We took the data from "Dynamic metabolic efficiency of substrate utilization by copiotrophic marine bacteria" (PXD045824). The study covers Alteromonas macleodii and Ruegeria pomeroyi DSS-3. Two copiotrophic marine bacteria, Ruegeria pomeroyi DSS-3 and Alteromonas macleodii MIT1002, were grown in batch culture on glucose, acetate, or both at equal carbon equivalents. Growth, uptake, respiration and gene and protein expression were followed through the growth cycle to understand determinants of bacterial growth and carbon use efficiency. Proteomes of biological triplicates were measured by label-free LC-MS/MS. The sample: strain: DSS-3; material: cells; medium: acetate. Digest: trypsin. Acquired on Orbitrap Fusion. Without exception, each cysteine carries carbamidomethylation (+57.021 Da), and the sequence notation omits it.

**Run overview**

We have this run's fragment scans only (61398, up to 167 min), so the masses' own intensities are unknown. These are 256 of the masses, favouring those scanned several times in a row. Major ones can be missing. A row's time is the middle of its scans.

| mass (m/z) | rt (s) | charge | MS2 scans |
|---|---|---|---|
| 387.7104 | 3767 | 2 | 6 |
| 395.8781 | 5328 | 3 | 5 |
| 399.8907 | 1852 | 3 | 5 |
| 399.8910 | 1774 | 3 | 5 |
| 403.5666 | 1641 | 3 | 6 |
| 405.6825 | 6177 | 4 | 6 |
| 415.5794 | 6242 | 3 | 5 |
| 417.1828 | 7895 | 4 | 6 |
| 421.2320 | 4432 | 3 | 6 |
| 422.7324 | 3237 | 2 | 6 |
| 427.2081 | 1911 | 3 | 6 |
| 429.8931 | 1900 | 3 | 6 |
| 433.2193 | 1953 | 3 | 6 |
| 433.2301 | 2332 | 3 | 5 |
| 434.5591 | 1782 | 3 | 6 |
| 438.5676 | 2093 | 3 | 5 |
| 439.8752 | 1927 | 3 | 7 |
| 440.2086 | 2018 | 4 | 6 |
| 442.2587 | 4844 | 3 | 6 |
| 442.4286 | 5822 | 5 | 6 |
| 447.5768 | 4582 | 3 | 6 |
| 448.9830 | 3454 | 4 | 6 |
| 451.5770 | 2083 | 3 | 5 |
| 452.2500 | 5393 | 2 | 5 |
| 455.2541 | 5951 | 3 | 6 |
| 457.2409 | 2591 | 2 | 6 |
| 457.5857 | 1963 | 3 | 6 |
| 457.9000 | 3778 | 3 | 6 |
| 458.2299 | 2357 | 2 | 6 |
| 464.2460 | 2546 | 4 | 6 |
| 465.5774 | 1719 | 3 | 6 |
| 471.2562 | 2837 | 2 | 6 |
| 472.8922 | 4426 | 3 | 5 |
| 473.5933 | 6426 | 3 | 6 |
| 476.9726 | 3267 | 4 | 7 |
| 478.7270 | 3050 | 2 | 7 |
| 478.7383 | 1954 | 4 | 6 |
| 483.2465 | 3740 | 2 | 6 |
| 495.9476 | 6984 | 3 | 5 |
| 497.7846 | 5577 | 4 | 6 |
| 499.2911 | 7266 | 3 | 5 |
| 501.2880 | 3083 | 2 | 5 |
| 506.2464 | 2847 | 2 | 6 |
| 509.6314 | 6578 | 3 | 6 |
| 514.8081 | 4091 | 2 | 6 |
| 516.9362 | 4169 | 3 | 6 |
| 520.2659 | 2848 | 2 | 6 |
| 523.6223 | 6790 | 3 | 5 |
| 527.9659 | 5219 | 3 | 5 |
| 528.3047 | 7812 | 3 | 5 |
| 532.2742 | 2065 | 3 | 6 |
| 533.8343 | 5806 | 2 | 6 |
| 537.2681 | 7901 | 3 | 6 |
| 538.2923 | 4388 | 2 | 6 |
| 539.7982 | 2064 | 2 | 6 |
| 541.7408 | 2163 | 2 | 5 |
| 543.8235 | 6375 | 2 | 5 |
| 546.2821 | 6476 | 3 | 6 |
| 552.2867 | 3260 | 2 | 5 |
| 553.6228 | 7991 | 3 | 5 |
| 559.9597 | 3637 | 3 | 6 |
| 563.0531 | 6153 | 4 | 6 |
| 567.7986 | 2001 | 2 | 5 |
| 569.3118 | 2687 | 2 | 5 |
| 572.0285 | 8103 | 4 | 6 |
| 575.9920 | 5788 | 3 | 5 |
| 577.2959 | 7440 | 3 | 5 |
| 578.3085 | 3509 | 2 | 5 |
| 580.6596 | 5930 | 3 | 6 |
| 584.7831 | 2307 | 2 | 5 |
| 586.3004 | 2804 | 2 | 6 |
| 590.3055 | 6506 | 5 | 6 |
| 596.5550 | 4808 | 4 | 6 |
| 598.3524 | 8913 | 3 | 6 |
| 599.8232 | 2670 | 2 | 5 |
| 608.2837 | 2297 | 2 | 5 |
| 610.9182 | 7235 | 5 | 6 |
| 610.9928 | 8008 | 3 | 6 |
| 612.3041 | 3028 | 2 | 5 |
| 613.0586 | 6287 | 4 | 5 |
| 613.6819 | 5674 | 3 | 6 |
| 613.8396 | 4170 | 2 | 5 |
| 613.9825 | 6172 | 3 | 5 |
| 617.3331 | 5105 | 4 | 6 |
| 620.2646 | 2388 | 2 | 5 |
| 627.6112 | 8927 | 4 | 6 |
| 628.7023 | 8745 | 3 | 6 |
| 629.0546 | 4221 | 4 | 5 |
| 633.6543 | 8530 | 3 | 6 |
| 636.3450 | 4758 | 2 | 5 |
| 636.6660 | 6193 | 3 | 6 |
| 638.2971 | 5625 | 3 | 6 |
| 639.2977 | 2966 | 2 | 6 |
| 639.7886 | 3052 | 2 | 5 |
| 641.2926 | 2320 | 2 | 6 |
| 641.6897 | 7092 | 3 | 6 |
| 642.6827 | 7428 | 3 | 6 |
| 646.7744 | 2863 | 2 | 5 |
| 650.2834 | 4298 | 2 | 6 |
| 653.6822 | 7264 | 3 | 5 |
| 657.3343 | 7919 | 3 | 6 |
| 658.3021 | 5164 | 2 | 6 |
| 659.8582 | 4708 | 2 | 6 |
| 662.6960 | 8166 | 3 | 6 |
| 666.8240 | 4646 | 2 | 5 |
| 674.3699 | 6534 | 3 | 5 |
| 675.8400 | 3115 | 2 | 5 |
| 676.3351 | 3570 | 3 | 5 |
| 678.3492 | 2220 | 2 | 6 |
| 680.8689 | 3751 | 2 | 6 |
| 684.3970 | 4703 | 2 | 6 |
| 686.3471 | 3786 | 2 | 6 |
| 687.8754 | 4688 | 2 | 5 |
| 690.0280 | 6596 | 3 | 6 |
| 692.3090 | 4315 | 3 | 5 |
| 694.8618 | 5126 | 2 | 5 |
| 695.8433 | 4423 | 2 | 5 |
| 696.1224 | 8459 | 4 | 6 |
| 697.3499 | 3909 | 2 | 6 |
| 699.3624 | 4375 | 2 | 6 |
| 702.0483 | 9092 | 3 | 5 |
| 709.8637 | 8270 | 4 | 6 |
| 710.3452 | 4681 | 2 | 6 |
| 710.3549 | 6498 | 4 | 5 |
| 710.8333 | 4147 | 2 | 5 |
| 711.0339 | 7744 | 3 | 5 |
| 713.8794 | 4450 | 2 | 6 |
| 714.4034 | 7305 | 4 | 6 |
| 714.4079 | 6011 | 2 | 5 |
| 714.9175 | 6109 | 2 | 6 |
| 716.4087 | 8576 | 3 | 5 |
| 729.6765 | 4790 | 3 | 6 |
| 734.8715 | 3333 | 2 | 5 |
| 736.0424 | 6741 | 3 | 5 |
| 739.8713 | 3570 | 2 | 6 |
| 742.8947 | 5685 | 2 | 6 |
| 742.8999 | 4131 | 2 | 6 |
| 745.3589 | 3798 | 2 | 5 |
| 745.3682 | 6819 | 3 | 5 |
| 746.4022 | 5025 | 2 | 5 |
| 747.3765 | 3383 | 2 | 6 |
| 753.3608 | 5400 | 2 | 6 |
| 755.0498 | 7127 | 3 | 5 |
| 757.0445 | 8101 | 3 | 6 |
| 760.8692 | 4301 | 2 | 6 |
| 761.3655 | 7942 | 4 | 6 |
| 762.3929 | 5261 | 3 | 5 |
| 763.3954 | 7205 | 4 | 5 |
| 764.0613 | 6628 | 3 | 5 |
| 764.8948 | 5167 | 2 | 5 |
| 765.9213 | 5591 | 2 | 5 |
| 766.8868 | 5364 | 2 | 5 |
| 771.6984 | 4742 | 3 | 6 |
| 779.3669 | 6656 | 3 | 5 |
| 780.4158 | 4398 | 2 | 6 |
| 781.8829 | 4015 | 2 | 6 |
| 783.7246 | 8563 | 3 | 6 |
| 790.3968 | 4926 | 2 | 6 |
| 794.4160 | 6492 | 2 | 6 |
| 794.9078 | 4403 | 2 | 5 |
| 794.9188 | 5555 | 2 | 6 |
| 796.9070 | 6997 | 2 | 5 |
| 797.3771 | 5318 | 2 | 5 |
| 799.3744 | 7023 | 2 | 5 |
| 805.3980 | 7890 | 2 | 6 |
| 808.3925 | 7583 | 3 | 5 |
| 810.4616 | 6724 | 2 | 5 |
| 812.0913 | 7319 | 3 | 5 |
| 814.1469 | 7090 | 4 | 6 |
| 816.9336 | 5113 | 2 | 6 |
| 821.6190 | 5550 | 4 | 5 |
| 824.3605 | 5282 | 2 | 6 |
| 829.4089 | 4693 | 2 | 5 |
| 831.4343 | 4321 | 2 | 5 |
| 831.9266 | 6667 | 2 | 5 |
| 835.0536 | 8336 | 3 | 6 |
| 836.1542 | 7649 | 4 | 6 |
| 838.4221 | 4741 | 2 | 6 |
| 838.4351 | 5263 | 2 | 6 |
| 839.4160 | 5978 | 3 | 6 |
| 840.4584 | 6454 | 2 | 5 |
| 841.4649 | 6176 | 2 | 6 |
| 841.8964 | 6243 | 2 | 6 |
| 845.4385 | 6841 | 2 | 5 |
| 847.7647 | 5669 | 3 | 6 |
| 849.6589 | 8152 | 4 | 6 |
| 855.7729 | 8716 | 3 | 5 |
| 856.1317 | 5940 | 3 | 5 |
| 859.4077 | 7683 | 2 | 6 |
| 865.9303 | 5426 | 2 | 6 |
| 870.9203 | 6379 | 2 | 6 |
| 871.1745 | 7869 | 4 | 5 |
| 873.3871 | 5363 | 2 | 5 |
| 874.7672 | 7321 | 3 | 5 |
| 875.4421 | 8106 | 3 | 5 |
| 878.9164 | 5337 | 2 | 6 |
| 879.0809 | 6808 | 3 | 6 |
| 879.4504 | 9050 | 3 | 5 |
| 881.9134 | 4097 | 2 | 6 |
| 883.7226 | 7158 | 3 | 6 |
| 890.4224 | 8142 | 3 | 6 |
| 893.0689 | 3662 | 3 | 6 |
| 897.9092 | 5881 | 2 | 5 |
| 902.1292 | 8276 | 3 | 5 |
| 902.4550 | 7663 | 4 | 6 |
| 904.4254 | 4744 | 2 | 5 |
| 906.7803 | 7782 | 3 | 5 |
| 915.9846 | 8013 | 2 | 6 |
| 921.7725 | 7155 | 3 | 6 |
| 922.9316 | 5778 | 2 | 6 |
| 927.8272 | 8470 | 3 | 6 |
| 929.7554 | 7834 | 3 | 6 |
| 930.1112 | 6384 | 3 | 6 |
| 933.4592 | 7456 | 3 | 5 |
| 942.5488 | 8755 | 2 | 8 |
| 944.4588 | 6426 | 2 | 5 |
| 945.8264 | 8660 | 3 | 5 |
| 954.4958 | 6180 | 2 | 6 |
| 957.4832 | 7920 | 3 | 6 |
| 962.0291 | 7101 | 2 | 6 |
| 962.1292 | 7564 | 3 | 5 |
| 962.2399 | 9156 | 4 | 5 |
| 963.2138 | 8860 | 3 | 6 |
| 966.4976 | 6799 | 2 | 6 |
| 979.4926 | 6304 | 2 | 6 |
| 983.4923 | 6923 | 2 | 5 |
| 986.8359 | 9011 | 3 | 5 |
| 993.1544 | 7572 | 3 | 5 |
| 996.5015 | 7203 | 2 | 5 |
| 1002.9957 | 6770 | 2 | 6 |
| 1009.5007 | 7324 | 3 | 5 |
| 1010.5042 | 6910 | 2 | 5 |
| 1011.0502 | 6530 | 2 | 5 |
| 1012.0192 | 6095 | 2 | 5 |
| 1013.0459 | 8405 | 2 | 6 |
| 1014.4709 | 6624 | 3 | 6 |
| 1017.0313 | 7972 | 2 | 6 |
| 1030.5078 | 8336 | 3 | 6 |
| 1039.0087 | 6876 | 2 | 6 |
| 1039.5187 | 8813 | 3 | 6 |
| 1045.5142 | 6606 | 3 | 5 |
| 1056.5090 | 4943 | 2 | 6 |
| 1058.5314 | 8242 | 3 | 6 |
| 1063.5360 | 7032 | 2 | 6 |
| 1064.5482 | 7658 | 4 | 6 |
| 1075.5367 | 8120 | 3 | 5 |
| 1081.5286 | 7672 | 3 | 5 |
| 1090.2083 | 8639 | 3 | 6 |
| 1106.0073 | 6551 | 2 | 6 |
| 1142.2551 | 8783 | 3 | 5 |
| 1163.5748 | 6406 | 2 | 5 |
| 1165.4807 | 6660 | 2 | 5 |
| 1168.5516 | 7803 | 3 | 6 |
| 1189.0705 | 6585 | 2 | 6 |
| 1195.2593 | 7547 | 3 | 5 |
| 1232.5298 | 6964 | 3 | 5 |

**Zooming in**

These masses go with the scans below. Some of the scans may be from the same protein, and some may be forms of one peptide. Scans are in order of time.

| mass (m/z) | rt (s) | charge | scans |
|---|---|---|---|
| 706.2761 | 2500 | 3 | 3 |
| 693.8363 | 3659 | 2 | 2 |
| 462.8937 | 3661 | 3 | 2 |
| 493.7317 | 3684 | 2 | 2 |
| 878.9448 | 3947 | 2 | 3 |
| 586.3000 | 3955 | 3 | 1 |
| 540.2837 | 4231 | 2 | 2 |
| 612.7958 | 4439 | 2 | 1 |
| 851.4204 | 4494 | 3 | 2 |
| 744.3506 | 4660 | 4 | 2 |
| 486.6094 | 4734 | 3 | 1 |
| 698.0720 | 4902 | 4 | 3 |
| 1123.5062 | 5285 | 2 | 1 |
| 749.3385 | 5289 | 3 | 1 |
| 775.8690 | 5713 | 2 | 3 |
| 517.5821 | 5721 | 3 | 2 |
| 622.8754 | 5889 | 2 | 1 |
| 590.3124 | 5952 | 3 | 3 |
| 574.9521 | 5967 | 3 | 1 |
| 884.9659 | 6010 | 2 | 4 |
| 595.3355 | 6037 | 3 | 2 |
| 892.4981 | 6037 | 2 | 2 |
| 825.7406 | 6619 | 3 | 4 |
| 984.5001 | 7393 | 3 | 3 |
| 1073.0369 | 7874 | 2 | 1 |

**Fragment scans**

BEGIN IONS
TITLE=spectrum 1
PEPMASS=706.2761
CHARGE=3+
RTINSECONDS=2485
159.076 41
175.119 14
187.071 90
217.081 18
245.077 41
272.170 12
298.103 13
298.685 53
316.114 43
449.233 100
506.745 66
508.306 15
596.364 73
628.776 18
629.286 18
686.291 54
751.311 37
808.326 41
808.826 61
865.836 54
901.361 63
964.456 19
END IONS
Annotation: y1 at 175.119, y2 at 272.170, y5 at 596.364, y5++ at 298.685, y8++ at 449.233, y9++ at 506.745, y11++ at 628.776, y12++ at 686.291, y14++ at 808.326, y15++ at 865.836, y16++ at 901.361, b2 at 187.071, b3 at 316.114, y4-NH3 at 508.306, b3-H2O at 298.103, a2 at 159.076, internal-DE-CO at 217.081, internal-DE at 245.077, y14++ 13C at 808.826
Rank 1: ADEADDEDEDDGEDAPRPR, high

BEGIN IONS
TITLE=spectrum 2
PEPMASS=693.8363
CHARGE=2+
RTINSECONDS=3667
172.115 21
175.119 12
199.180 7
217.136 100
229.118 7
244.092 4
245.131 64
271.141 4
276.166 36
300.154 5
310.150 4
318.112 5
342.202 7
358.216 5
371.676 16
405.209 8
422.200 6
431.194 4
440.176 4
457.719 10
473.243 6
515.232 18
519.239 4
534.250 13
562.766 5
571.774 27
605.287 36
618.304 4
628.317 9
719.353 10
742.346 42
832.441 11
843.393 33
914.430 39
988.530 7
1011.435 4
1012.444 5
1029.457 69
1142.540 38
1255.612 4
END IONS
Annotation: y1 at 175.119, y2 at 276.166, y3 at 405.209, y4 at 534.250, y5 at 605.287, y6 at 742.346, y6++ at 371.676, y7 at 843.393, y7++ at 422.200, y8 at 914.430, y8++ at 457.719, y9 at 1029.457, y9++ at 515.232, y10 at 1142.540, y10++ at 571.774, y11++ at 628.317, b2 at 245.131, b3 at 358.216, b4 at 473.243, y10-H2O++ at 562.766, a2 at 217.136, internal-ID at 229.118, internal-IDA at 300.154, internal-ATH at 310.150, internal-LID at 342.202
Rank 1: MLIDATHAEETR, high
Likely interfering peptide: VGNEGVITVEENK (2+), giving b3 at 271.141, y4 at 519.239, y5 at 618.304, y6 at 719.353, y7 at 832.441, y9 at 988.530

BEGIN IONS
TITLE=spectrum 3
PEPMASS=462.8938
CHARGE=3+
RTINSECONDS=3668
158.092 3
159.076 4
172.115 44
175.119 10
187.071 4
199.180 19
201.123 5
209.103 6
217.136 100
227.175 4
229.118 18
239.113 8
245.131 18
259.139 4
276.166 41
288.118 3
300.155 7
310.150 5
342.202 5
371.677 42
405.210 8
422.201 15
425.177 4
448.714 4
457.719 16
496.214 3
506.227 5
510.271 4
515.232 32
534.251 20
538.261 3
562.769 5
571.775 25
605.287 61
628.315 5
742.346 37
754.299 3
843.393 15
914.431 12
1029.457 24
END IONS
The same neutral mass as scan 2, in a different charge state and at about the same time. Shared peaks include scan 2's y7, y7++, y8, y8++, y9, y9++, y10++ and y11++.
Annotation: y1 at 175.119, y2 at 276.166, y3 at 405.210, y4 at 534.251, y5 at 605.287, y6 at 742.346, y6++ at 371.677, y7 at 843.393, y7++ at 422.201, y8 at 914.431, y8++ at 457.719, y9 at 1029.457, y9++ at 515.232, y10++ at 571.775, y11++ at 628.315, b2 at 245.131, y1-NH3 at 158.092, y2-NH3 at 259.139, y8-H2O++ at 448.714, y9-H2O++ at 506.227, y10-H2O++ at 562.769, a2 at 217.136, internal-DA-CO at 159.076, internal-DA at 187.071, internal-LI-CO at 199.180, internal-ID-CO at 201.123, internal-HA at 209.103, internal-LI at 227.175, internal-ID at 229.118, internal-TH at 239.113, internal-DAT at 288.118, internal-IDA at 300.155, internal-ATH at 310.150, internal-LID at 342.202, internal-DATH at 425.177
Rank 1: MLIDATHAEETR, high

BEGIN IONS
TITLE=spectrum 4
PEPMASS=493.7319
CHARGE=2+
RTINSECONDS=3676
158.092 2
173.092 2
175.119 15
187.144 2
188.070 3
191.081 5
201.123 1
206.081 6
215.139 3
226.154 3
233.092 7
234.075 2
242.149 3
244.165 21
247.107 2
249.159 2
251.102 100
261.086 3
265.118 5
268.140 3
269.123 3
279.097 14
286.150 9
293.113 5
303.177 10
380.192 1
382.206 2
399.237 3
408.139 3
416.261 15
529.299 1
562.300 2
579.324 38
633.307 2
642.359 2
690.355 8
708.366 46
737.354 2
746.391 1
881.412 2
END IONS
Annotation: y1 at 175.119, y2 at 303.177, y3 at 416.261, y4 at 579.324, y5 at 708.366, b2 at 279.097, b3 at 408.139, y1-NH3 at 158.092, y2-NH3 at 286.150, y3-NH3 at 399.237, y4-NH3 at 562.300, y5-H2O at 690.355, b2-H2O at 261.086, a2 at 251.102, internal-LQ at 242.149, internal-YE-CO at 265.118, internal-YE at 293.113
Rank 1: DYEYLQR, high

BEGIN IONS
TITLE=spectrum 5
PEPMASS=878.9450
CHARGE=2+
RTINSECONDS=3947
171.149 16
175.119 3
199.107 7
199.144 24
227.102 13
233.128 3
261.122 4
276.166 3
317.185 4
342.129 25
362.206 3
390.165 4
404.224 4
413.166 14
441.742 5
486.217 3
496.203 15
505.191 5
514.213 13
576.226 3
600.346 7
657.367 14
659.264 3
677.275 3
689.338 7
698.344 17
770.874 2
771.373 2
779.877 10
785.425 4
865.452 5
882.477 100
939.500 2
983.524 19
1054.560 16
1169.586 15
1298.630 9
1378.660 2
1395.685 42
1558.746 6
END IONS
Annotation: y1 at 175.119, y2 at 276.166, y3 at 404.224, y5 at 600.346, y6 at 657.367, y7 at 785.425, y8 at 882.477, y8++ at 441.742, y9 at 983.524, y10 at 1054.560, y11 at 1169.586, y12 at 1298.630, y13 at 1395.685, y13++ at 698.344, y14 at 1558.746, y14++ at 779.877, b2 at 199.144, b3 at 362.206, y8-NH3 at 865.452, y13-NH3 at 1378.660, y13-H2O++ at 689.338, y14-H2O++ at 770.874, a2 at 171.149, internal-TP at 199.107, internal-PE at 227.102, internal-YP-CO at 233.128, internal-YP at 261.122, internal-PED at 342.129, internal-YPE at 390.165, internal-PEDA at 413.166, internal-YPED at 505.191, internal-PEDAT at 514.213, y14-H2O++ 13C at 771.373
Rank 1: VVYPEDATPQGPVQTR, high

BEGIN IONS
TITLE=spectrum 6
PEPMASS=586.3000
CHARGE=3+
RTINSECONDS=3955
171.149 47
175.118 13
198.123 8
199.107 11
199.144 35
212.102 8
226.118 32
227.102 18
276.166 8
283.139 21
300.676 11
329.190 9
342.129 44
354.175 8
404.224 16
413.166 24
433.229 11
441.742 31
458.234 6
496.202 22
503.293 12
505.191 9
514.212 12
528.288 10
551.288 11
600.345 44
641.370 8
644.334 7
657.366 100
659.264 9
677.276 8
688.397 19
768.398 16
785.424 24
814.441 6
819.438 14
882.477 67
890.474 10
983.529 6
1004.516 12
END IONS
The same neutral mass as scan 5, at another charge and at about the same time. Recurring here: scan 5's y2, y3, y5, y6, y7, y8, y8++ and y9.
Annotation: y1 at 175.118, y2 at 276.166, y3 at 404.224, y4 at 503.293, y5 at 600.345, y5++ at 300.676, y6 at 657.366, y6++ at 329.190, y7 at 785.424, y8 at 882.477, y8++ at 441.742, y9 at 983.529, b2 at 199.144, y7-NH3 at 768.398, y8-NH3++ at 433.229, a2 at 171.149, internal-PQ-CO at 198.123, internal-TP at 199.107, internal-PQ at 226.118, internal-PE at 227.102, internal-PED at 342.129, internal-PEDA at 413.166, internal-YPED at 505.191, internal-PEDAT at 514.212
Rank 1: VVYPEDATPQGPVQTR, high
Likely interfering peptide: APNAMGTLGNVK (2+), giving b3 at 283.139, b4 at 354.175, y7 at 688.397, y8 at 819.438, y9 at 890.474, y10 at 1004.516

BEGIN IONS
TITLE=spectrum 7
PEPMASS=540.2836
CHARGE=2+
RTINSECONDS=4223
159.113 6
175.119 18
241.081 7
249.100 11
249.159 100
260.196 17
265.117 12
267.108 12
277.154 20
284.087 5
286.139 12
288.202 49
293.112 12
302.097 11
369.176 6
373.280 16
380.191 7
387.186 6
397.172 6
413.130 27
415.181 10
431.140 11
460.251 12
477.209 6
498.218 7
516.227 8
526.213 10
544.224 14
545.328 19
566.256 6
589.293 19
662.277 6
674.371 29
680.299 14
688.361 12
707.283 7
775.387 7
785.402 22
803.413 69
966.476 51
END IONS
Annotation: y2 at 260.196, y3 at 373.280, y5 at 545.328, y6 at 674.371, y7 at 803.413, y8 at 966.476, b2 at 277.154, b6 at 707.283, y7-H2O at 785.402, a2 at 249.159, internal-YE-CO at 265.117, internal-EGD-H2O at 284.087, internal-GDL at 286.139, internal-YE at 293.112, internal-EGD at 302.097, internal-EGDL at 415.181, internal-EEGD at 431.140
Rank 1: IYEEGDLIK, high

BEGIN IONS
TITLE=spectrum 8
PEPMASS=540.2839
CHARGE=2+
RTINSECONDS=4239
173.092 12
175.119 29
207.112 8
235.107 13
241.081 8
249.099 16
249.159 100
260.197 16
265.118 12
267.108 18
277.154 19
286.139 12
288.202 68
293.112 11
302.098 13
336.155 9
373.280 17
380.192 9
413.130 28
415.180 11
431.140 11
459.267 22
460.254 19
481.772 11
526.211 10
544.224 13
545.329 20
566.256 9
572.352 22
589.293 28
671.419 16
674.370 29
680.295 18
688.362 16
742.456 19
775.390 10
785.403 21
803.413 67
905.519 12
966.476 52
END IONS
Same precursor as scan 7 and at about the same time. The peaks in common include scan 7's b2, y2, y3, y5, y6, y7 and y8.
Annotation: y2 at 260.197, y3 at 373.280, y5 at 545.329, y6 at 674.370, y7 at 803.413, y8 at 966.476, b2 at 277.154, y7-H2O at 785.403, a2 at 249.159, internal-YE-CO at 265.118, internal-GDL at 286.139, internal-YE at 293.112, internal-EGD at 302.098, internal-EGDL at 415.180, internal-EEGD at 431.140
Rank 1: IYEEGDLIK, high

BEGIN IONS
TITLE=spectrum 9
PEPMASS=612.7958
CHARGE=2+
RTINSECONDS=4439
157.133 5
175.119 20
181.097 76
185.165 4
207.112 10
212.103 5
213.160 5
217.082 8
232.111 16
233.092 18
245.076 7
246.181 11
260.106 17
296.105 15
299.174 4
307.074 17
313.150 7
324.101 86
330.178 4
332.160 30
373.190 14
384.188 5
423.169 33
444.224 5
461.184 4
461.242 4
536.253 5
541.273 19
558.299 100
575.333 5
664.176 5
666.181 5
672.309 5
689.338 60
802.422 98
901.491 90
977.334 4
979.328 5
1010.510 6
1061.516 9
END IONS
Annotation: y1 at 175.119, y4 at 461.242, y5 at 558.299, y6 at 689.338, y7 at 802.422, y8 at 901.491, y9 at 1061.516, b2 at 324.101, b3 at 423.169, b4 at 536.253, y3-NH3 at 330.178, y4-NH3 at 444.224, y5-NH3 at 541.273, y6-NH3 at 672.309, a2 at 296.105, internal-VL-CO at 185.165, internal-PN at 212.103, internal-VL at 213.160, internal-CV-CO at 232.111, internal-CV at 260.106, internal-PNT at 313.150, internal-CVL at 373.190, internal-PNTA at 384.188
Rank 1: YCVLMPNTAR, high

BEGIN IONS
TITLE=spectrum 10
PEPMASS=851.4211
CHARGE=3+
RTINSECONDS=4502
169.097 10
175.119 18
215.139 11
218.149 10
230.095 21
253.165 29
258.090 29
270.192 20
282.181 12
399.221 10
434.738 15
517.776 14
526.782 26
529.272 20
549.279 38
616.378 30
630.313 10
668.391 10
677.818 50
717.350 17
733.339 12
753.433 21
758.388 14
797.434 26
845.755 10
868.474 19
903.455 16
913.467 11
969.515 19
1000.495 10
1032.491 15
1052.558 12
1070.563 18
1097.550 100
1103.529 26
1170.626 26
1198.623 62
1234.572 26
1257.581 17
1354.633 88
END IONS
Annotation: y1 at 175.119, y6 at 616.378, y7 at 753.433, y8 at 913.467, y9 at 1000.495, y10 at 1097.550, y10++ at 549.279, y11 at 1257.581, y12 at 1354.633, y12++ at 677.818, b2 at 270.192, b6 at 668.391, b7 at 797.434, b7++ at 399.221, b8 at 868.474, b8++ at 434.738, b9 at 969.515, b10 at 1070.563, b11 at 1198.623, y13-NH3++ at 733.339, b2-NH3 at 253.165, b10-H2O at 1052.558, b10-H2O++ at 526.782, a11 at 1170.626, internal-PC-CO at 230.095, internal-PC at 258.090
Rank 1: LRPGMIEATTQPCPSCHGTGLIR, high

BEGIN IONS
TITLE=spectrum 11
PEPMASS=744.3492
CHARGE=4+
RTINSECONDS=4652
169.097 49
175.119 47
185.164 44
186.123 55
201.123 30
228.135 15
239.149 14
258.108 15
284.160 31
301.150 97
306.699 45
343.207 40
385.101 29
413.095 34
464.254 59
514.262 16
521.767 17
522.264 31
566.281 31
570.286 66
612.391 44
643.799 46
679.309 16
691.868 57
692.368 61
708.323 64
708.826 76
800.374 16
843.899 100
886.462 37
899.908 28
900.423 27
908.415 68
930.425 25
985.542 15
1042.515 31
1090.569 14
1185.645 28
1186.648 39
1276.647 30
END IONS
Annotation: y1 at 175.119, y3 at 343.207, y5 at 612.391, y5++ at 306.699, y8++ at 464.254, y9 at 1042.515, y9++ at 521.767, y11++ at 643.799, y12++ at 708.323, y14++ at 800.374, y15++ at 843.899, y16++ at 908.415, y26+++ at 930.425, b2 at 186.123, b6 at 514.262, b7++ at 301.150, y16-NH3++ at 899.908, b2-NH3 at 169.097, b3-H2O at 239.149, b14-H2O++ at 679.309, b18-H2O++ at 900.423, internal-SI at 201.123, internal-ADA at 258.108, y12++ 13C at 708.826
Rank 1: GKADAASKDDSIESIAEEDDAEDLRPAR, fairly high

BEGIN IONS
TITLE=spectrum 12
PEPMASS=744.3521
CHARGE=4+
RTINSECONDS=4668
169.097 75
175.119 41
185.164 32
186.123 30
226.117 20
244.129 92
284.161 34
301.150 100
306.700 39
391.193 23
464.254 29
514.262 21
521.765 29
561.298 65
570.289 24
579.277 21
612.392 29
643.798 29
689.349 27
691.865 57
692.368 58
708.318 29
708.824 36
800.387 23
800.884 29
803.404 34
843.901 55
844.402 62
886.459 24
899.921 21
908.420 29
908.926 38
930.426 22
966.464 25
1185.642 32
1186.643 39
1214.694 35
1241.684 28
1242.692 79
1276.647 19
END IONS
The same precursor as scan 11 and at about the same time. Shared peaks include scan 11's y8++, y9++, y11++, y12++, y14++, y15++, y16++ and y26+++.
Annotation: y1 at 175.119, y5 at 612.392, y5++ at 306.700, y8++ at 464.254, y9++ at 521.765, y10++ at 579.277, y11++ at 643.798, y12++ at 708.318, y14++ at 800.387, y15++ at 843.901, y16++ at 908.420, y26+++ at 930.426, b2 at 186.123, b6 at 514.262, b7++ at 301.150, b2-NH3 at 169.097, internal-KD at 244.129, y12++ 13C at 708.824, y14++ 13C at 800.884, y15++ 13C at 844.402, y16++ 13C at 908.926
Rank 1: GKADAASKDDSIESIAEEDDAEDLRPAR, high

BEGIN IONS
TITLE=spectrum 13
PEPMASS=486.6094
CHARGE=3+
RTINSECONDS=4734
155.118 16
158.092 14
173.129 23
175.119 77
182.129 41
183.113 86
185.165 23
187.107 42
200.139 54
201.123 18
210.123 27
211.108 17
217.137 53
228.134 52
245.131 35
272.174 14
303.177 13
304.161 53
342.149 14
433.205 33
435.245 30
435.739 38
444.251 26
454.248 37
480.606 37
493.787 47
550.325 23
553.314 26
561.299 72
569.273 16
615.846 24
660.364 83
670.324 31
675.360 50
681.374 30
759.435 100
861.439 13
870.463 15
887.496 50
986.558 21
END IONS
Annotation: y1 at 175.119, y2 at 304.161, y3 at 433.205, y4 at 561.299, y5 at 660.364, y6 at 759.435, y7 at 887.496, y7++ at 444.251, y8 at 986.558, y8++ at 493.787, y9++ at 550.325, y10++ at 615.846, b2 at 228.134, y1-NH3 at 158.092, y7-NH3 at 870.463, y7-H2O++ at 435.245, y7-NH3++ at 435.739, b2-H2O at 210.123, b2-NH3 at 211.108, b3-NH3 at 342.149, b4-H2O at 454.248, b5-H2O at 553.314, b6-H2O at 681.374, a2 at 200.139, parent-H2O+++ at 480.606, internal-ML-CO at 217.137, internal-ML at 245.131
Rank 1: QVMLVQVVKEER, high

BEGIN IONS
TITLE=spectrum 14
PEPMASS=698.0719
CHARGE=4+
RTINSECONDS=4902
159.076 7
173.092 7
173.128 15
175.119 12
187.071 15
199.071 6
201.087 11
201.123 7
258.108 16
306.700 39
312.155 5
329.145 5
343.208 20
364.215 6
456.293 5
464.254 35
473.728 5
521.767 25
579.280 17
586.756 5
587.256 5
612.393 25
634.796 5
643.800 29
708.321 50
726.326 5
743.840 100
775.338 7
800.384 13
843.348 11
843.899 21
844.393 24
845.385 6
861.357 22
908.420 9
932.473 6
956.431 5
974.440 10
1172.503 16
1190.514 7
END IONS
Compared with scan 11, this peptide measures about 185.11 Da lighter. The peaks in common include scan 11's y5++, y8++, y9++, y11++, y12++, y14++, y15++ and y16++. Shifted by that mass: scan 11's b6 to 329.145 (b4 here).
Annotation: y1 at 175.119, y3 at 343.208, y5 at 612.393, y5++ at 306.700, y6++ at 364.215, y8++ at 464.254, y9++ at 521.767, y10++ at 579.280, y11++ at 643.800, y12++ at 708.321, y13++ at 743.840, y14++ at 800.384, y15++ at 843.899, y16++ at 908.420, b2 at 187.071, b3 at 258.108, b4 at 329.145, b9 at 861.357, b10 at 974.440, b12 at 1190.514, y11-H2O++ at 634.796, b9-H2O at 843.348, b10-H2O at 956.431, b12-H2O at 1172.503, b12-H2O++ at 586.756, a2 at 159.076, internal-AE-CO at 173.092, internal-SI-CO at 173.128, internal-AE at 201.087, internal-SI at 201.123, b12-H2O++ 13C at 587.256, y15++ 13C at 844.393
Rank 1: ADAASKDDSIESIAEEDDAEDLRPAR, high

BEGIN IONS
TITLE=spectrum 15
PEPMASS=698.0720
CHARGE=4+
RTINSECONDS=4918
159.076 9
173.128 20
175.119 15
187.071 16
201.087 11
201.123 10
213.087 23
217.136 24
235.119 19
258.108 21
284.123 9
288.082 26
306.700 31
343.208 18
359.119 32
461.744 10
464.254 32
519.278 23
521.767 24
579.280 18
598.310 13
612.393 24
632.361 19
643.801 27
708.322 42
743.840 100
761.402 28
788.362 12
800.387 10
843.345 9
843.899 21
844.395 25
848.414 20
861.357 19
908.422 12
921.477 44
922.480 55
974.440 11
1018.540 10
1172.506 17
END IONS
The same precursor as scan 14 and at about the same time. Shared peaks include scan 14's y9++, y10++, y11++, y12++, y13++, y14++, y15++ and y16++.
Annotation: y1 at 175.119, y3 at 343.208, y5 at 612.393, y5++ at 306.700, y8++ at 464.254, y9++ at 521.767, y10++ at 579.280, y11++ at 643.801, y12++ at 708.322, y13++ at 743.840, y14++ at 800.387, y15++ at 843.899, y16++ at 908.422, b2 at 187.071, b3 at 258.108, b9 at 861.357, b10 at 974.440, b9-H2O at 843.345, b12-H2O at 1172.506, a2 at 159.076, internal-SI-CO at 173.128, internal-AE at 201.087, internal-SI at 201.123, y15++ 13C at 844.395
Rank 1: ADAASKDDSIESIAEEDDAEDLRPAR, high
Likely interfering peptide: MITGQEQPDAGSIEIGDTVK (3+), giving y5 at 519.278, y6 at 632.361, y7 at 761.402, b7 at 788.362, y10 at 1018.540

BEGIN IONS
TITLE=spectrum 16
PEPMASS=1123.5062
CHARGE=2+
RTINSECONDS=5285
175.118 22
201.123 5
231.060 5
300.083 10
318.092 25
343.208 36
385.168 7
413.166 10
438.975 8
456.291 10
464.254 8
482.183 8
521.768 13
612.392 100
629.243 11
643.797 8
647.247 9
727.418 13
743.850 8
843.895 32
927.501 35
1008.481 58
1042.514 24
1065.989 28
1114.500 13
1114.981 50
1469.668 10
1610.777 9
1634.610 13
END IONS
Against scan 14, the neutral mass is about 543.26 Da lighter. The peaks in common include that scan's y1, y3, y5, y11++ and y15++. Shifted by that mass: that scan's b9 to 318.092 (b3 here), b12 to 647.247 (b6 here).
Annotation: y1 at 175.118, y3 at 343.208, y5 at 612.392, y6 at 727.418, y8 at 927.501, y9 at 1042.514, y11++ at 643.797, y15++ at 843.895, y18++ at 1008.481, y19++ at 1065.989, b2 at 231.060, b3 at 318.092, b6 at 647.247, b15 at 1634.610, b3-H2O at 300.083, b4-H2O at 413.166, b6-H2O at 629.243, parent-H2O++ at 1114.500, parent-NH3++ at 1114.981, internal-SI at 201.123
Rank 1: DDSIESIAEEDDAEDLRPAR, high

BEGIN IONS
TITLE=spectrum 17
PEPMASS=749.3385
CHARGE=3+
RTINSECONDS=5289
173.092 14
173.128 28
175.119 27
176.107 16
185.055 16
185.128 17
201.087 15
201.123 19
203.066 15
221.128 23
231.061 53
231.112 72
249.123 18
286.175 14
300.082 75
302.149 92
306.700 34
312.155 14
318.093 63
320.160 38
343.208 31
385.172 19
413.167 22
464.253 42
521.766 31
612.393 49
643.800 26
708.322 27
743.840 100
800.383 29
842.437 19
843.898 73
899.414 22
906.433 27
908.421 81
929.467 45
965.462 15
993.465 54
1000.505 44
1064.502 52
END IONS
The same neutral mass as scan 16, in a different charge state and at about the same time. The peaks in common include scan 16's b2, b3, y1, y3, y5, y11++ and y15++.
Annotation: y1 at 175.119, y3 at 343.208, y5 at 612.393, y5++ at 306.700, y8++ at 464.253, y9++ at 521.766, y11++ at 643.800, y12++ at 708.322, y13++ at 743.840, y14++ at 800.383, y15++ at 843.898, y16++ at 908.421, b2 at 231.061, b3 at 318.093, y16-H2O++ at 899.414, b3-H2O at 300.082, b4-H2O at 413.167, a2 at 203.066, internal-AE-CO at 173.092, internal-SI-CO at 173.128, internal-IA at 185.128, internal-AE at 201.087, internal-SI at 201.123
Rank 1: DDSIESIAEEDDAEDLRPAR, high
Likely interfering peptide: FTALASGEVDM(ox)LAR (2+), giving b2 at 249.123, b3 at 320.160, y8 at 906.433, y9 at 993.465, y10 at 1064.502

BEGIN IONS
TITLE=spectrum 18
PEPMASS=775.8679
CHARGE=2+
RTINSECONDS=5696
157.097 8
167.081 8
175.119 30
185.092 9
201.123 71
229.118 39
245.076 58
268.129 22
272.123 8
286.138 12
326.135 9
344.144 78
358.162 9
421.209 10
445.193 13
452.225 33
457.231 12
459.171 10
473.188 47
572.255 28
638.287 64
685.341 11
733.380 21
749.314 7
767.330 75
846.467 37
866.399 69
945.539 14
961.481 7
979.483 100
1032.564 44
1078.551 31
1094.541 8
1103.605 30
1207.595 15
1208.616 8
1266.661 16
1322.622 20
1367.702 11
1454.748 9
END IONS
Annotation: y1 at 175.119, y4 at 452.225, y6 at 638.287, y7 at 767.330, y8 at 866.399, y9 at 979.483, y10 at 1078.551, y11 at 1207.595, y12 at 1322.622, b2 at 229.118, b3 at 344.144, b4 at 473.188, b5 at 572.255, b6 at 685.341, y7-H2O at 749.314, y9-H2O at 961.481, b3-H2O at 326.135, a2 at 201.123, a4 at 445.193, internal-DE at 245.076, internal-VEG-H2O at 268.129, internal-VEG at 286.138, internal-IDE at 358.162, internal-IDEV at 457.231
Rank 1: DIDEVLVEGEGGYR, high

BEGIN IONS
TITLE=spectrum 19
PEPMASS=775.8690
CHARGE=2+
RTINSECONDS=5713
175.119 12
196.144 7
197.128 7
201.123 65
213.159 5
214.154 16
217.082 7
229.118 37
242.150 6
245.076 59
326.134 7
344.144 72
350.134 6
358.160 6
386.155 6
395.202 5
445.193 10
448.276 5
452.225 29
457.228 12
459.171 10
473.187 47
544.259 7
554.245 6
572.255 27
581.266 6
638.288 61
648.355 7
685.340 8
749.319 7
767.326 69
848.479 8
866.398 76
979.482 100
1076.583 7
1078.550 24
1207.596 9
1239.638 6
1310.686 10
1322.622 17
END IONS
The same precursor as scan 18 and at about the same time. Recurring here: that scan's y4, y6, y7, y8, y9, y10, y11 and y12.
Annotation: y1 at 175.119, y3 at 395.202, y4 at 452.225, y5 at 581.266, y6 at 638.288, y7 at 767.326, y8 at 866.398, y9 at 979.482, y10 at 1078.550, y11 at 1207.596, y12 at 1322.622, b2 at 229.118, b3 at 344.144, b4 at 473.187, b5 at 572.255, b6 at 685.340, y7-H2O at 749.319, b3-H2O at 326.134, b5-H2O at 554.245, a2 at 201.123, a4 at 445.193, a5 at 544.259, internal-VL at 213.159, internal-DE-CO at 217.082, internal-DE at 245.076, internal-IDE at 358.160, internal-IDEV at 457.228
Rank 1: DIDEVLVEGEGGYR, high

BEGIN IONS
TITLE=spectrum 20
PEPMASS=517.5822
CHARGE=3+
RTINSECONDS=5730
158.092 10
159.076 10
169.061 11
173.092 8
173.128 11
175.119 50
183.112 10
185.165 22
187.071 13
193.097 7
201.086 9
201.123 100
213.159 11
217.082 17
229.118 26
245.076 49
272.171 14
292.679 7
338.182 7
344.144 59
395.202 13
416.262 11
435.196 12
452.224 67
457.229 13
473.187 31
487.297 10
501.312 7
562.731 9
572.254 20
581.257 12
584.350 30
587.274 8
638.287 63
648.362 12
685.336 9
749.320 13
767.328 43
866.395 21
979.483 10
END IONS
The same neutral mass as scan 19, at another charge and at about the same time. Shared peaks include scan 19's b6, y1, y3, y4, y6, y7, y8 and y9.
Annotation: y1 at 175.119, y2 at 338.182, y3 at 395.202, y4 at 452.224, y6 at 638.287, y7 at 767.328, y8 at 866.395, y9 at 979.483, b2 at 229.118, b3 at 344.144, b4 at 473.187, b5 at 572.254, b6 at 685.336, y1-NH3 at 158.092, y4-NH3 at 435.196, y7-H2O at 749.320, a2 at 201.123, internal-EG-CO at 159.076, internal-EG-H2O at 169.061, internal-VL-CO at 185.165, internal-EG at 187.071, internal-VL at 213.159, internal-DE-CO at 217.082, internal-DE at 245.076, internal-IDEV at 457.229
Rank 1: DIDEVLVEGEGGYR, high

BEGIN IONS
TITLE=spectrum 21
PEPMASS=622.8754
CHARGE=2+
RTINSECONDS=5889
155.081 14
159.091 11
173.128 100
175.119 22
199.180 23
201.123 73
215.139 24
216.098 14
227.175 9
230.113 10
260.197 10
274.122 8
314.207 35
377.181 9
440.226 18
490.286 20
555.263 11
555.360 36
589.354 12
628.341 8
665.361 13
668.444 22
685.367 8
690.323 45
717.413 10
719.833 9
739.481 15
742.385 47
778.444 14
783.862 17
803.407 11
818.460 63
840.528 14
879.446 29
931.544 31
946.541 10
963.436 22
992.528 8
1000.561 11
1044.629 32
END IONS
Annotation: y2 at 260.197, y4 at 490.286, y5 at 589.354, y6 at 717.413, y7 at 818.460, y8 at 931.544, y9 at 1044.629, b2 at 201.123, b3 at 314.207, a2 at 173.128, internal-IL-CO at 199.180, internal-IT at 215.139, internal-IL at 227.175, internal-TQ at 230.113
Rank 1: SILITQVTELK, high
Likely interfering peptide: FGPGASDDELHGYLFSR (3+), giving y1 at 175.119, y5 at 685.367, y6 at 742.385, y7 at 879.446, y8 at 992.528

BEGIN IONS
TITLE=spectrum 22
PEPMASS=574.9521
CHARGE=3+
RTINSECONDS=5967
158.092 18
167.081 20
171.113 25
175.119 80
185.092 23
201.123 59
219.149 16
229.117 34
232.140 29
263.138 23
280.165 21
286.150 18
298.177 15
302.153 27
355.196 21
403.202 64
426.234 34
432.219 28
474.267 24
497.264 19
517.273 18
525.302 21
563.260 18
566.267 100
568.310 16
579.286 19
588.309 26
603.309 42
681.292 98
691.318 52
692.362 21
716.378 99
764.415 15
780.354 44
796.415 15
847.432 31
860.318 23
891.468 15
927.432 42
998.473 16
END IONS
Annotation: y1 at 175.119, y4 at 403.202, y5 at 566.267, y6 at 681.292, y7 at 780.354, y8 at 927.432, y9 at 998.473, b2 at 229.117, b8 at 796.415, y1-NH3 at 158.092, a2 at 201.123, a3 at 298.177, internal-PS-H2O at 167.081, internal-PS at 185.092, internal-PSLQ at 426.234, internal-PSLQAA at 568.310
Rank 1: VEPSLQAAFVDYGGNR, high
Likely interfering peptide: AAHLDALAQIGAAAEAAR (3+), giving y5 at 517.273, b6 at 579.286, y6 at 588.309, b9 at 891.468

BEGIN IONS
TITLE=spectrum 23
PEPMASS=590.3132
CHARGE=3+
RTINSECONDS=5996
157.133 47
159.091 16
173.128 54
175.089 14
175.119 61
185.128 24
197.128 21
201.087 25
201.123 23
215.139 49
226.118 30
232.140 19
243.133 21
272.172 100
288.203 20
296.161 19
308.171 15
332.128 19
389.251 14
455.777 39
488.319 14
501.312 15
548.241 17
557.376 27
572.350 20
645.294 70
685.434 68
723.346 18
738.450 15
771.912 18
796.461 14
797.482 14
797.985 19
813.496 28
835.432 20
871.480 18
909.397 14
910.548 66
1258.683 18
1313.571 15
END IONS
Annotation: y1 at 175.119, y5 at 557.376, y7 at 685.434, y8 at 813.496, y9 at 910.548, y9++ at 455.777, b2 at 243.133, b6 at 645.294, y8-NH3 at 796.461, b3-H2O at 296.161, a2 at 215.139, internal-IA-CO at 157.133, internal-IA at 185.128, internal-VP at 197.128, internal-AE at 201.087, internal-PQ at 226.118, internal-AEM at 332.128
Rank 1: EIAAEMDVPQGAGLIVR, fairly high

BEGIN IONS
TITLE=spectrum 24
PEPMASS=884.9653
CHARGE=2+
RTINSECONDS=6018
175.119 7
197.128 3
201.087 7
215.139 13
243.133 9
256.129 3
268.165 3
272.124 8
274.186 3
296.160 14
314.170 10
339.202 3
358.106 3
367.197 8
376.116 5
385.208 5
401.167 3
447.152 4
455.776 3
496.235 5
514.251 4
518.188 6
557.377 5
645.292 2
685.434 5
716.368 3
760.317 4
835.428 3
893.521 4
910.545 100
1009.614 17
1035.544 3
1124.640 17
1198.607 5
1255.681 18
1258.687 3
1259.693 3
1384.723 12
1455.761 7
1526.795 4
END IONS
Same neutral mass as scan 23, in a different charge state and at about the same time. The peaks in common include that scan's b2, b6, y1, y5, y7, y9 and y9++.
Annotation: y1 at 175.119, y2 at 274.186, y5 at 557.377, y7 at 685.434, y9 at 910.545, y9++ at 455.776, y10 at 1009.614, y11 at 1124.640, y12 at 1255.681, y13 at 1384.723, y14 at 1455.761, y15 at 1526.795, b2 at 243.133, b3 at 314.170, b4 at 385.208, b5 at 514.251, b6 at 645.292, b7 at 760.317, y9-NH3 at 893.521, b3-H2O at 296.160, b4-H2O at 367.197, b5-H2O at 496.235, a2 at 215.139, internal-VP at 197.128, internal-AE at 201.087, internal-AAE at 272.124, internal-EMD-H2O at 358.106, internal-EMD at 376.116, internal-AEMD at 447.152
Rank 1: EIAAEMDVPQGAGLIVR, high

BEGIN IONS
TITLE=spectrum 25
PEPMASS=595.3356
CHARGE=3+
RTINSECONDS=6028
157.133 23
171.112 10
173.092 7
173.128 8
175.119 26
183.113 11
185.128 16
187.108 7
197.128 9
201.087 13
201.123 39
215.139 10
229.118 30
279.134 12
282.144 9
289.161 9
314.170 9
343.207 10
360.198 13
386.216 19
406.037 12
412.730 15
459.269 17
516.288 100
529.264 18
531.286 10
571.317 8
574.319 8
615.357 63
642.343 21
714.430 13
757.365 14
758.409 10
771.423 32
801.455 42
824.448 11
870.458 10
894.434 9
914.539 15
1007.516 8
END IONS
Annotation: y1 at 175.119, y2 at 289.161, y3 at 360.198, y4 at 459.269, y5 at 516.288, y6 at 615.357, y7 at 714.430, y8 at 801.455, y9 at 914.539, b2 at 229.118, b8 at 757.365, b9 at 870.458, a2 at 201.123, internal-AI-CO at 157.133, internal-VA at 171.112, internal-AI at 185.128, internal-SV at 187.108, internal-PTTTGA at 529.264
Rank 1: VEPTTTGAIISVVGVANR, high

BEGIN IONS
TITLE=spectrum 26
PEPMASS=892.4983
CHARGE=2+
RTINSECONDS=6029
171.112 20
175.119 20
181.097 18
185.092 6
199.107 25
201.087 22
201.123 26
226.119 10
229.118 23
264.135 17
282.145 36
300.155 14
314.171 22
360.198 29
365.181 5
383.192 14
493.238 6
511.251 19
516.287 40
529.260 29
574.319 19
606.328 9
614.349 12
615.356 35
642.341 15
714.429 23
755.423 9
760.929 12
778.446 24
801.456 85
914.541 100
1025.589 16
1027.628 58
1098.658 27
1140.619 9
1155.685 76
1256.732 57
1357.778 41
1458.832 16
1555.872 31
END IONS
Same neutral mass as scan 25, in a different charge state and at about the same time. The peaks in common include scan 25's b2, y1, y3, y5, y6, y7, y8 and y9.
Annotation: y1 at 175.119, y3 at 360.198, y5 at 516.287, y6 at 615.356, y7 at 714.429, y8 at 801.456, y9 at 914.541, y10 at 1027.628, y11 at 1098.658, y12 at 1155.685, y13 at 1256.732, y14 at 1357.778, y15 at 1458.832, y16 at 1555.872, y16++ at 778.446, b2 at 229.118, a2 at 201.123, internal-VA at 171.112, internal-PT-H2O at 181.097, internal-PT at 199.107, internal-PTT-H2O at 282.145, internal-PTT at 300.155, internal-PTTTGA at 529.260
Rank 1: VEPTTTGAIISVVGVANR, high

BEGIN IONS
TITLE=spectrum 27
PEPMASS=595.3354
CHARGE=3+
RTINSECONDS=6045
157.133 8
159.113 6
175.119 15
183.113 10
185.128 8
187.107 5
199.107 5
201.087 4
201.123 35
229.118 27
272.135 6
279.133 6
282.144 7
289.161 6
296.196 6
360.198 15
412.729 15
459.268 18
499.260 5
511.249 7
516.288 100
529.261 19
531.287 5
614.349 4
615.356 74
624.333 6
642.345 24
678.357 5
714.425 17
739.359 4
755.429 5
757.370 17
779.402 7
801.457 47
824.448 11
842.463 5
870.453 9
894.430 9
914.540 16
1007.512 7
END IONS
The same precursor as scan 25 and at about the same time. The peaks in common include scan 25's y2, y3, y4, y5, y6, y7, y8 and y9.
Annotation: y1 at 175.119, y2 at 289.161, y3 at 360.198, y4 at 459.268, y5 at 516.288, y6 at 615.356, y7 at 714.425, y8 at 801.457, y9 at 914.540, b2 at 229.118, b8 at 757.370, b9 at 870.453, y2-NH3 at 272.135, y5-NH3 at 499.260, b8-H2O at 739.359, a2 at 201.123, a9 at 842.463, internal-AI-CO at 157.133, internal-SV-CO at 159.113, internal-AI at 185.128, internal-SV at 187.107, internal-PT at 199.107, internal-PTTTGA at 529.261
Rank 1: VEPTTTGAIISVVGVANR, high

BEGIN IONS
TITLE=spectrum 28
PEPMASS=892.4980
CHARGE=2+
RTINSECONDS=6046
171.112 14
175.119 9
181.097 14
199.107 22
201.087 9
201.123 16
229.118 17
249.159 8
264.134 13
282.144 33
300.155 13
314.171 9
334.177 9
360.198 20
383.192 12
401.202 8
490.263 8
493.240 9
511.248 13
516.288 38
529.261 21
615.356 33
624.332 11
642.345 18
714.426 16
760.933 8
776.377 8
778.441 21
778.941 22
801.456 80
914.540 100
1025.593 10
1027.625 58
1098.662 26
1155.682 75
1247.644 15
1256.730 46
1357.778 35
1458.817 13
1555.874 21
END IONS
Same precursor as scan 26 and at about the same time. Shared peaks include that scan's y10, y11, y12, y13, y14, y15, y16 and y16++.
Annotation: y1 at 175.119, y3 at 360.198, y5 at 516.288, y6 at 615.356, y7 at 714.426, y8 at 801.456, y9 at 914.540, y10 at 1027.625, y11 at 1098.662, y12 at 1155.682, y13 at 1256.730, y14 at 1357.778, y15 at 1458.817, y16 at 1555.874, y16++ at 778.441, b2 at 229.118, a2 at 201.123, internal-VA at 171.112, internal-PT-H2O at 181.097, internal-PT at 199.107, internal-PTT-H2O at 282.144, internal-PTT at 300.155, internal-PTTT at 401.202, internal-PTTTGA at 529.261, y16++ 13C at 778.941
Rank 1: VEPTTTGAIISVVGVANR, high

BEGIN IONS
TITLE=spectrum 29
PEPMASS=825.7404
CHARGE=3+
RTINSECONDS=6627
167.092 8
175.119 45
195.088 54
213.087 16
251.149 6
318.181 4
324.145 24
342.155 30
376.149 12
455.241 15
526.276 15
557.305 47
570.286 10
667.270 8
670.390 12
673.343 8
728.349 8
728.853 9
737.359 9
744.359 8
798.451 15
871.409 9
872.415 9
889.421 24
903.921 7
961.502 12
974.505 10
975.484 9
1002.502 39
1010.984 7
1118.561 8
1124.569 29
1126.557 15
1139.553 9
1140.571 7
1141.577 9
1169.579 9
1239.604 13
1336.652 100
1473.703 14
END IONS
Annotation: y1 at 175.119, y5 at 557.305, y6 at 670.390, y7 at 798.451, y8 at 961.502, y9 at 1124.569, y10 at 1239.604, y11 at 1336.652, y12 at 1473.703, y12++ at 737.359, y16++ at 975.484, y17++ at 1010.984, y20++ at 1169.579, b2 at 195.088, b3 at 342.155, b4 at 455.241, b5 at 526.276, b6 at 673.343, b8 at 889.421, b9 at 1002.502, b10 at 1139.553, b10++ at 570.286, y12-H2O++ at 728.349, y12-NH3++ at 728.853, b3-H2O at 324.145, b8-H2O at 871.409, a2 at 167.092, a9 at 974.505, internal-PD at 213.087, internal-IH at 251.149, internal-GFL at 318.181, internal-PDY at 376.149, internal-PDYYQ at 667.270, b8-H2O 13C at 872.415
Rank 1: HGFLAFSEIHPDYYQIPVADR, high

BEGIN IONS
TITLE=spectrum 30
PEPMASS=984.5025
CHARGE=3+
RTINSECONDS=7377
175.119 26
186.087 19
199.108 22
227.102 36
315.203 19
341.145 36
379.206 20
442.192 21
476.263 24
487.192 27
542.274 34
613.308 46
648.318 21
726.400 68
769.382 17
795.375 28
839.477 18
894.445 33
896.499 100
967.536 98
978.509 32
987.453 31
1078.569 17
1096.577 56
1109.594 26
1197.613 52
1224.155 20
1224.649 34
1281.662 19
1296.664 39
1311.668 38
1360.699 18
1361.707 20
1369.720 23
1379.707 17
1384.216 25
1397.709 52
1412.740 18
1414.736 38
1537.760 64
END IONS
Annotation: y1 at 175.119, y3 at 379.206, y4 at 542.274, y5 at 613.308, y6 at 726.400, y7 at 839.477, y8 at 896.499, y9 at 967.536, y10 at 1096.577, y11 at 1197.613, y12 at 1311.668, y14 at 1537.760, y14++ at 769.382, y22++ at 1224.155, y23++ at 1281.662, b2 at 186.087, b13 at 1414.736, y10-H2O at 1078.569, b5-H2O at 487.192, b9-NH3 at 987.453, b12-NH3 at 1296.664, b13-NH3 at 1397.709, internal-TP at 199.108, internal-PE at 227.102, internal-PEN at 341.145, internal-TPEN at 442.192, y22++ 13C at 1224.649
Rank 1: QGGFDTELRPIVTPENTEAGILAYGFR, high

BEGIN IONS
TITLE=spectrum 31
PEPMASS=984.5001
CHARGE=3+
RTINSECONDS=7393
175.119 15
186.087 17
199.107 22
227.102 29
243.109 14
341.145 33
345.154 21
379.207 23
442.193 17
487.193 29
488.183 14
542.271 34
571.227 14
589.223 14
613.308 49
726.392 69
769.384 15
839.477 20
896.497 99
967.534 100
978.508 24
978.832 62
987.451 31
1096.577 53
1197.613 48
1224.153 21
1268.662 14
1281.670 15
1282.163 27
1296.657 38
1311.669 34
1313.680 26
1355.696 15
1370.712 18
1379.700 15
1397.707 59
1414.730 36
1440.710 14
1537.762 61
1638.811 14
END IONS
Same precursor as scan 30 and at about the same time. The peaks in common include that scan's y8, y9, y10, y12, y14, y14++, y22++ and y23++.
Annotation: y1 at 175.119, y3 at 379.207, y4 at 542.271, y5 at 613.308, y6 at 726.392, y7 at 839.477, y8 at 896.497, y9 at 967.534, y10 at 1096.577, y12 at 1311.669, y13 at 1440.710, y14 at 1537.762, y14++ at 769.384, y15 at 1638.811, y22++ at 1224.153, y23++ at 1281.670, b2 at 186.087, b3 at 243.109, b12 at 1313.680, b13 at 1414.730, b5-H2O at 487.193, b6-NH3 at 589.223, b9-NH3 at 987.451, b12-NH3 at 1296.657, b13-NH3 at 1397.707, parent-NH3+++ at 978.832, internal-TP at 199.107, internal-PE at 227.102, internal-PEN at 341.145, internal-TPEN at 442.193, y23++ 13C at 1282.163
Rank 1: QGGFDTELRPIVTPENTEAGILAYGFR, high

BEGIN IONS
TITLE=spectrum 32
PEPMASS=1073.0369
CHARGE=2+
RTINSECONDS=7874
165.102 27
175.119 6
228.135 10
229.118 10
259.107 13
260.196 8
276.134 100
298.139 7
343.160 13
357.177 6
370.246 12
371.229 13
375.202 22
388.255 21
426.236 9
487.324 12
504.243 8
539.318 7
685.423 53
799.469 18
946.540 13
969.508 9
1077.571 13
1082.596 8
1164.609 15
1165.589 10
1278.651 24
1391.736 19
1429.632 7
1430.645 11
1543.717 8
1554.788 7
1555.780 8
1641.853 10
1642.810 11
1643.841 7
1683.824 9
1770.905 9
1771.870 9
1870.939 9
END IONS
Annotation: y2 at 260.196, y3 at 388.255, y4 at 487.324, y6 at 685.423, y7 at 799.469, y8 at 946.540, y9 at 1077.571, y10 at 1164.609, y11 at 1278.651, y12 at 1391.736, y13 at 1554.788, b2 at 276.134, b3 at 375.202, b4 at 504.243, y3-H2O at 370.246, y3-NH3 at 371.229, b2-NH3 at 259.107, internal-QV at 228.135, internal-VE at 229.118, internal-QVE at 357.177, internal-PTVQ at 426.236, internal-PTVQL at 539.318, y13 13C at 1555.780
Rank 1: FQVESYLNSMFNPTVQLK, high

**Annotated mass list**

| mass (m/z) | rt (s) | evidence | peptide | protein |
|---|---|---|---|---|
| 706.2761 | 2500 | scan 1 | ADEADDEDEDDGEDAPRPR | rne |
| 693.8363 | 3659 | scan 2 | MLIDATHAEETR | rne |
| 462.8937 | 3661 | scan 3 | MLIDATHAEETR | rne |
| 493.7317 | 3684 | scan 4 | DYEYLQR | rne |
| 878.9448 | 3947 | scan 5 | VVYPEDATPQGPVQTR | Lipoprotein, putative (Q5LRG2) |
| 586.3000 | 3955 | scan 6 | VVYPEDATPQGPVQTR | Lipoprotein, putative (Q5LRG2) |
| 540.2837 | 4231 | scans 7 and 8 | IYEEGDLIK | rne |
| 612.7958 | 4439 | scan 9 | YCVLMPNTAR | rne |
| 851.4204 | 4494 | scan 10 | LRPGMIEATTQPCPSCHGTGLIR | rne |
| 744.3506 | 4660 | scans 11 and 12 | GKADAASKDDSIESIAEEDDAEDLRPAR | rne |
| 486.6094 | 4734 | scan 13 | QVMLVQVVKEER | rne |
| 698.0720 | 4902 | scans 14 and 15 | ADAASKDDSIESIAEEDDAEDLRPAR | rne |
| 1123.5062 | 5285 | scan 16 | DDSIESIAEEDDAEDLRPAR | rne |
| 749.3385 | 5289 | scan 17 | DDSIESIAEEDDAEDLRPAR | rne |
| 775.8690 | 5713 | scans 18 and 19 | DIDEVLVEGEGGYR | rne |
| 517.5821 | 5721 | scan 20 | DIDEVLVEGEGGYR | rne |
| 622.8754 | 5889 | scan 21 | SILITQVTELK | Lipoprotein, putative (Q5LRG2) |
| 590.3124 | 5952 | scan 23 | EIAAEMDVPQGAGLIVR | rne |
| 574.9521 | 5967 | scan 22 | VEPSLQAAFVDYGGNR | rne |
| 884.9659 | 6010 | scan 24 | EIAAEMDVPQGAGLIVR | rne |
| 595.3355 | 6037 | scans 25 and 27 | VEPTTTGAIISVVGVANR | Lipoprotein, putative (Q5LRG2) |
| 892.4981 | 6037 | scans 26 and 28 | VEPTTTGAIISVVGVANR | Lipoprotein, putative (Q5LRG2) |
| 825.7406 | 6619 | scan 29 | HGFLAFSEIHPDYYQIPVADR | rne |
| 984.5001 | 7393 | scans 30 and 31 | QGGFDTELRPIVTPENTEAGILAYGFR | Lipoprotein, putative (Q5LRG2) |
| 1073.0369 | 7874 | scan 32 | FQVESYLNSMFNPTVQLK | rne |

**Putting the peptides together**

- Scans 1, 2, 3, 4, 7, 8, 9, 10, 11, 12, 13, 14, 15, 16, 17, 18, 19, 20, 22, 23, 24, 29 and 32: 15 peptides of Ribonuclease E (rne, Q5LS75). These scans cover residues 5-16, 50-86, 227-245, 247-274, 291-302, 319-328, 347-363, 377-383, 401-409, 419-432, 462-479 and 585-607 of its 993 residues.
- Scans 5, 6, 21, 25, 26, 27, 28, 30 and 31: 4 peptides of Lipoprotein, putative (SPO2166, Q5LRG2). These scans cover residues 70-141 of its 174 residues.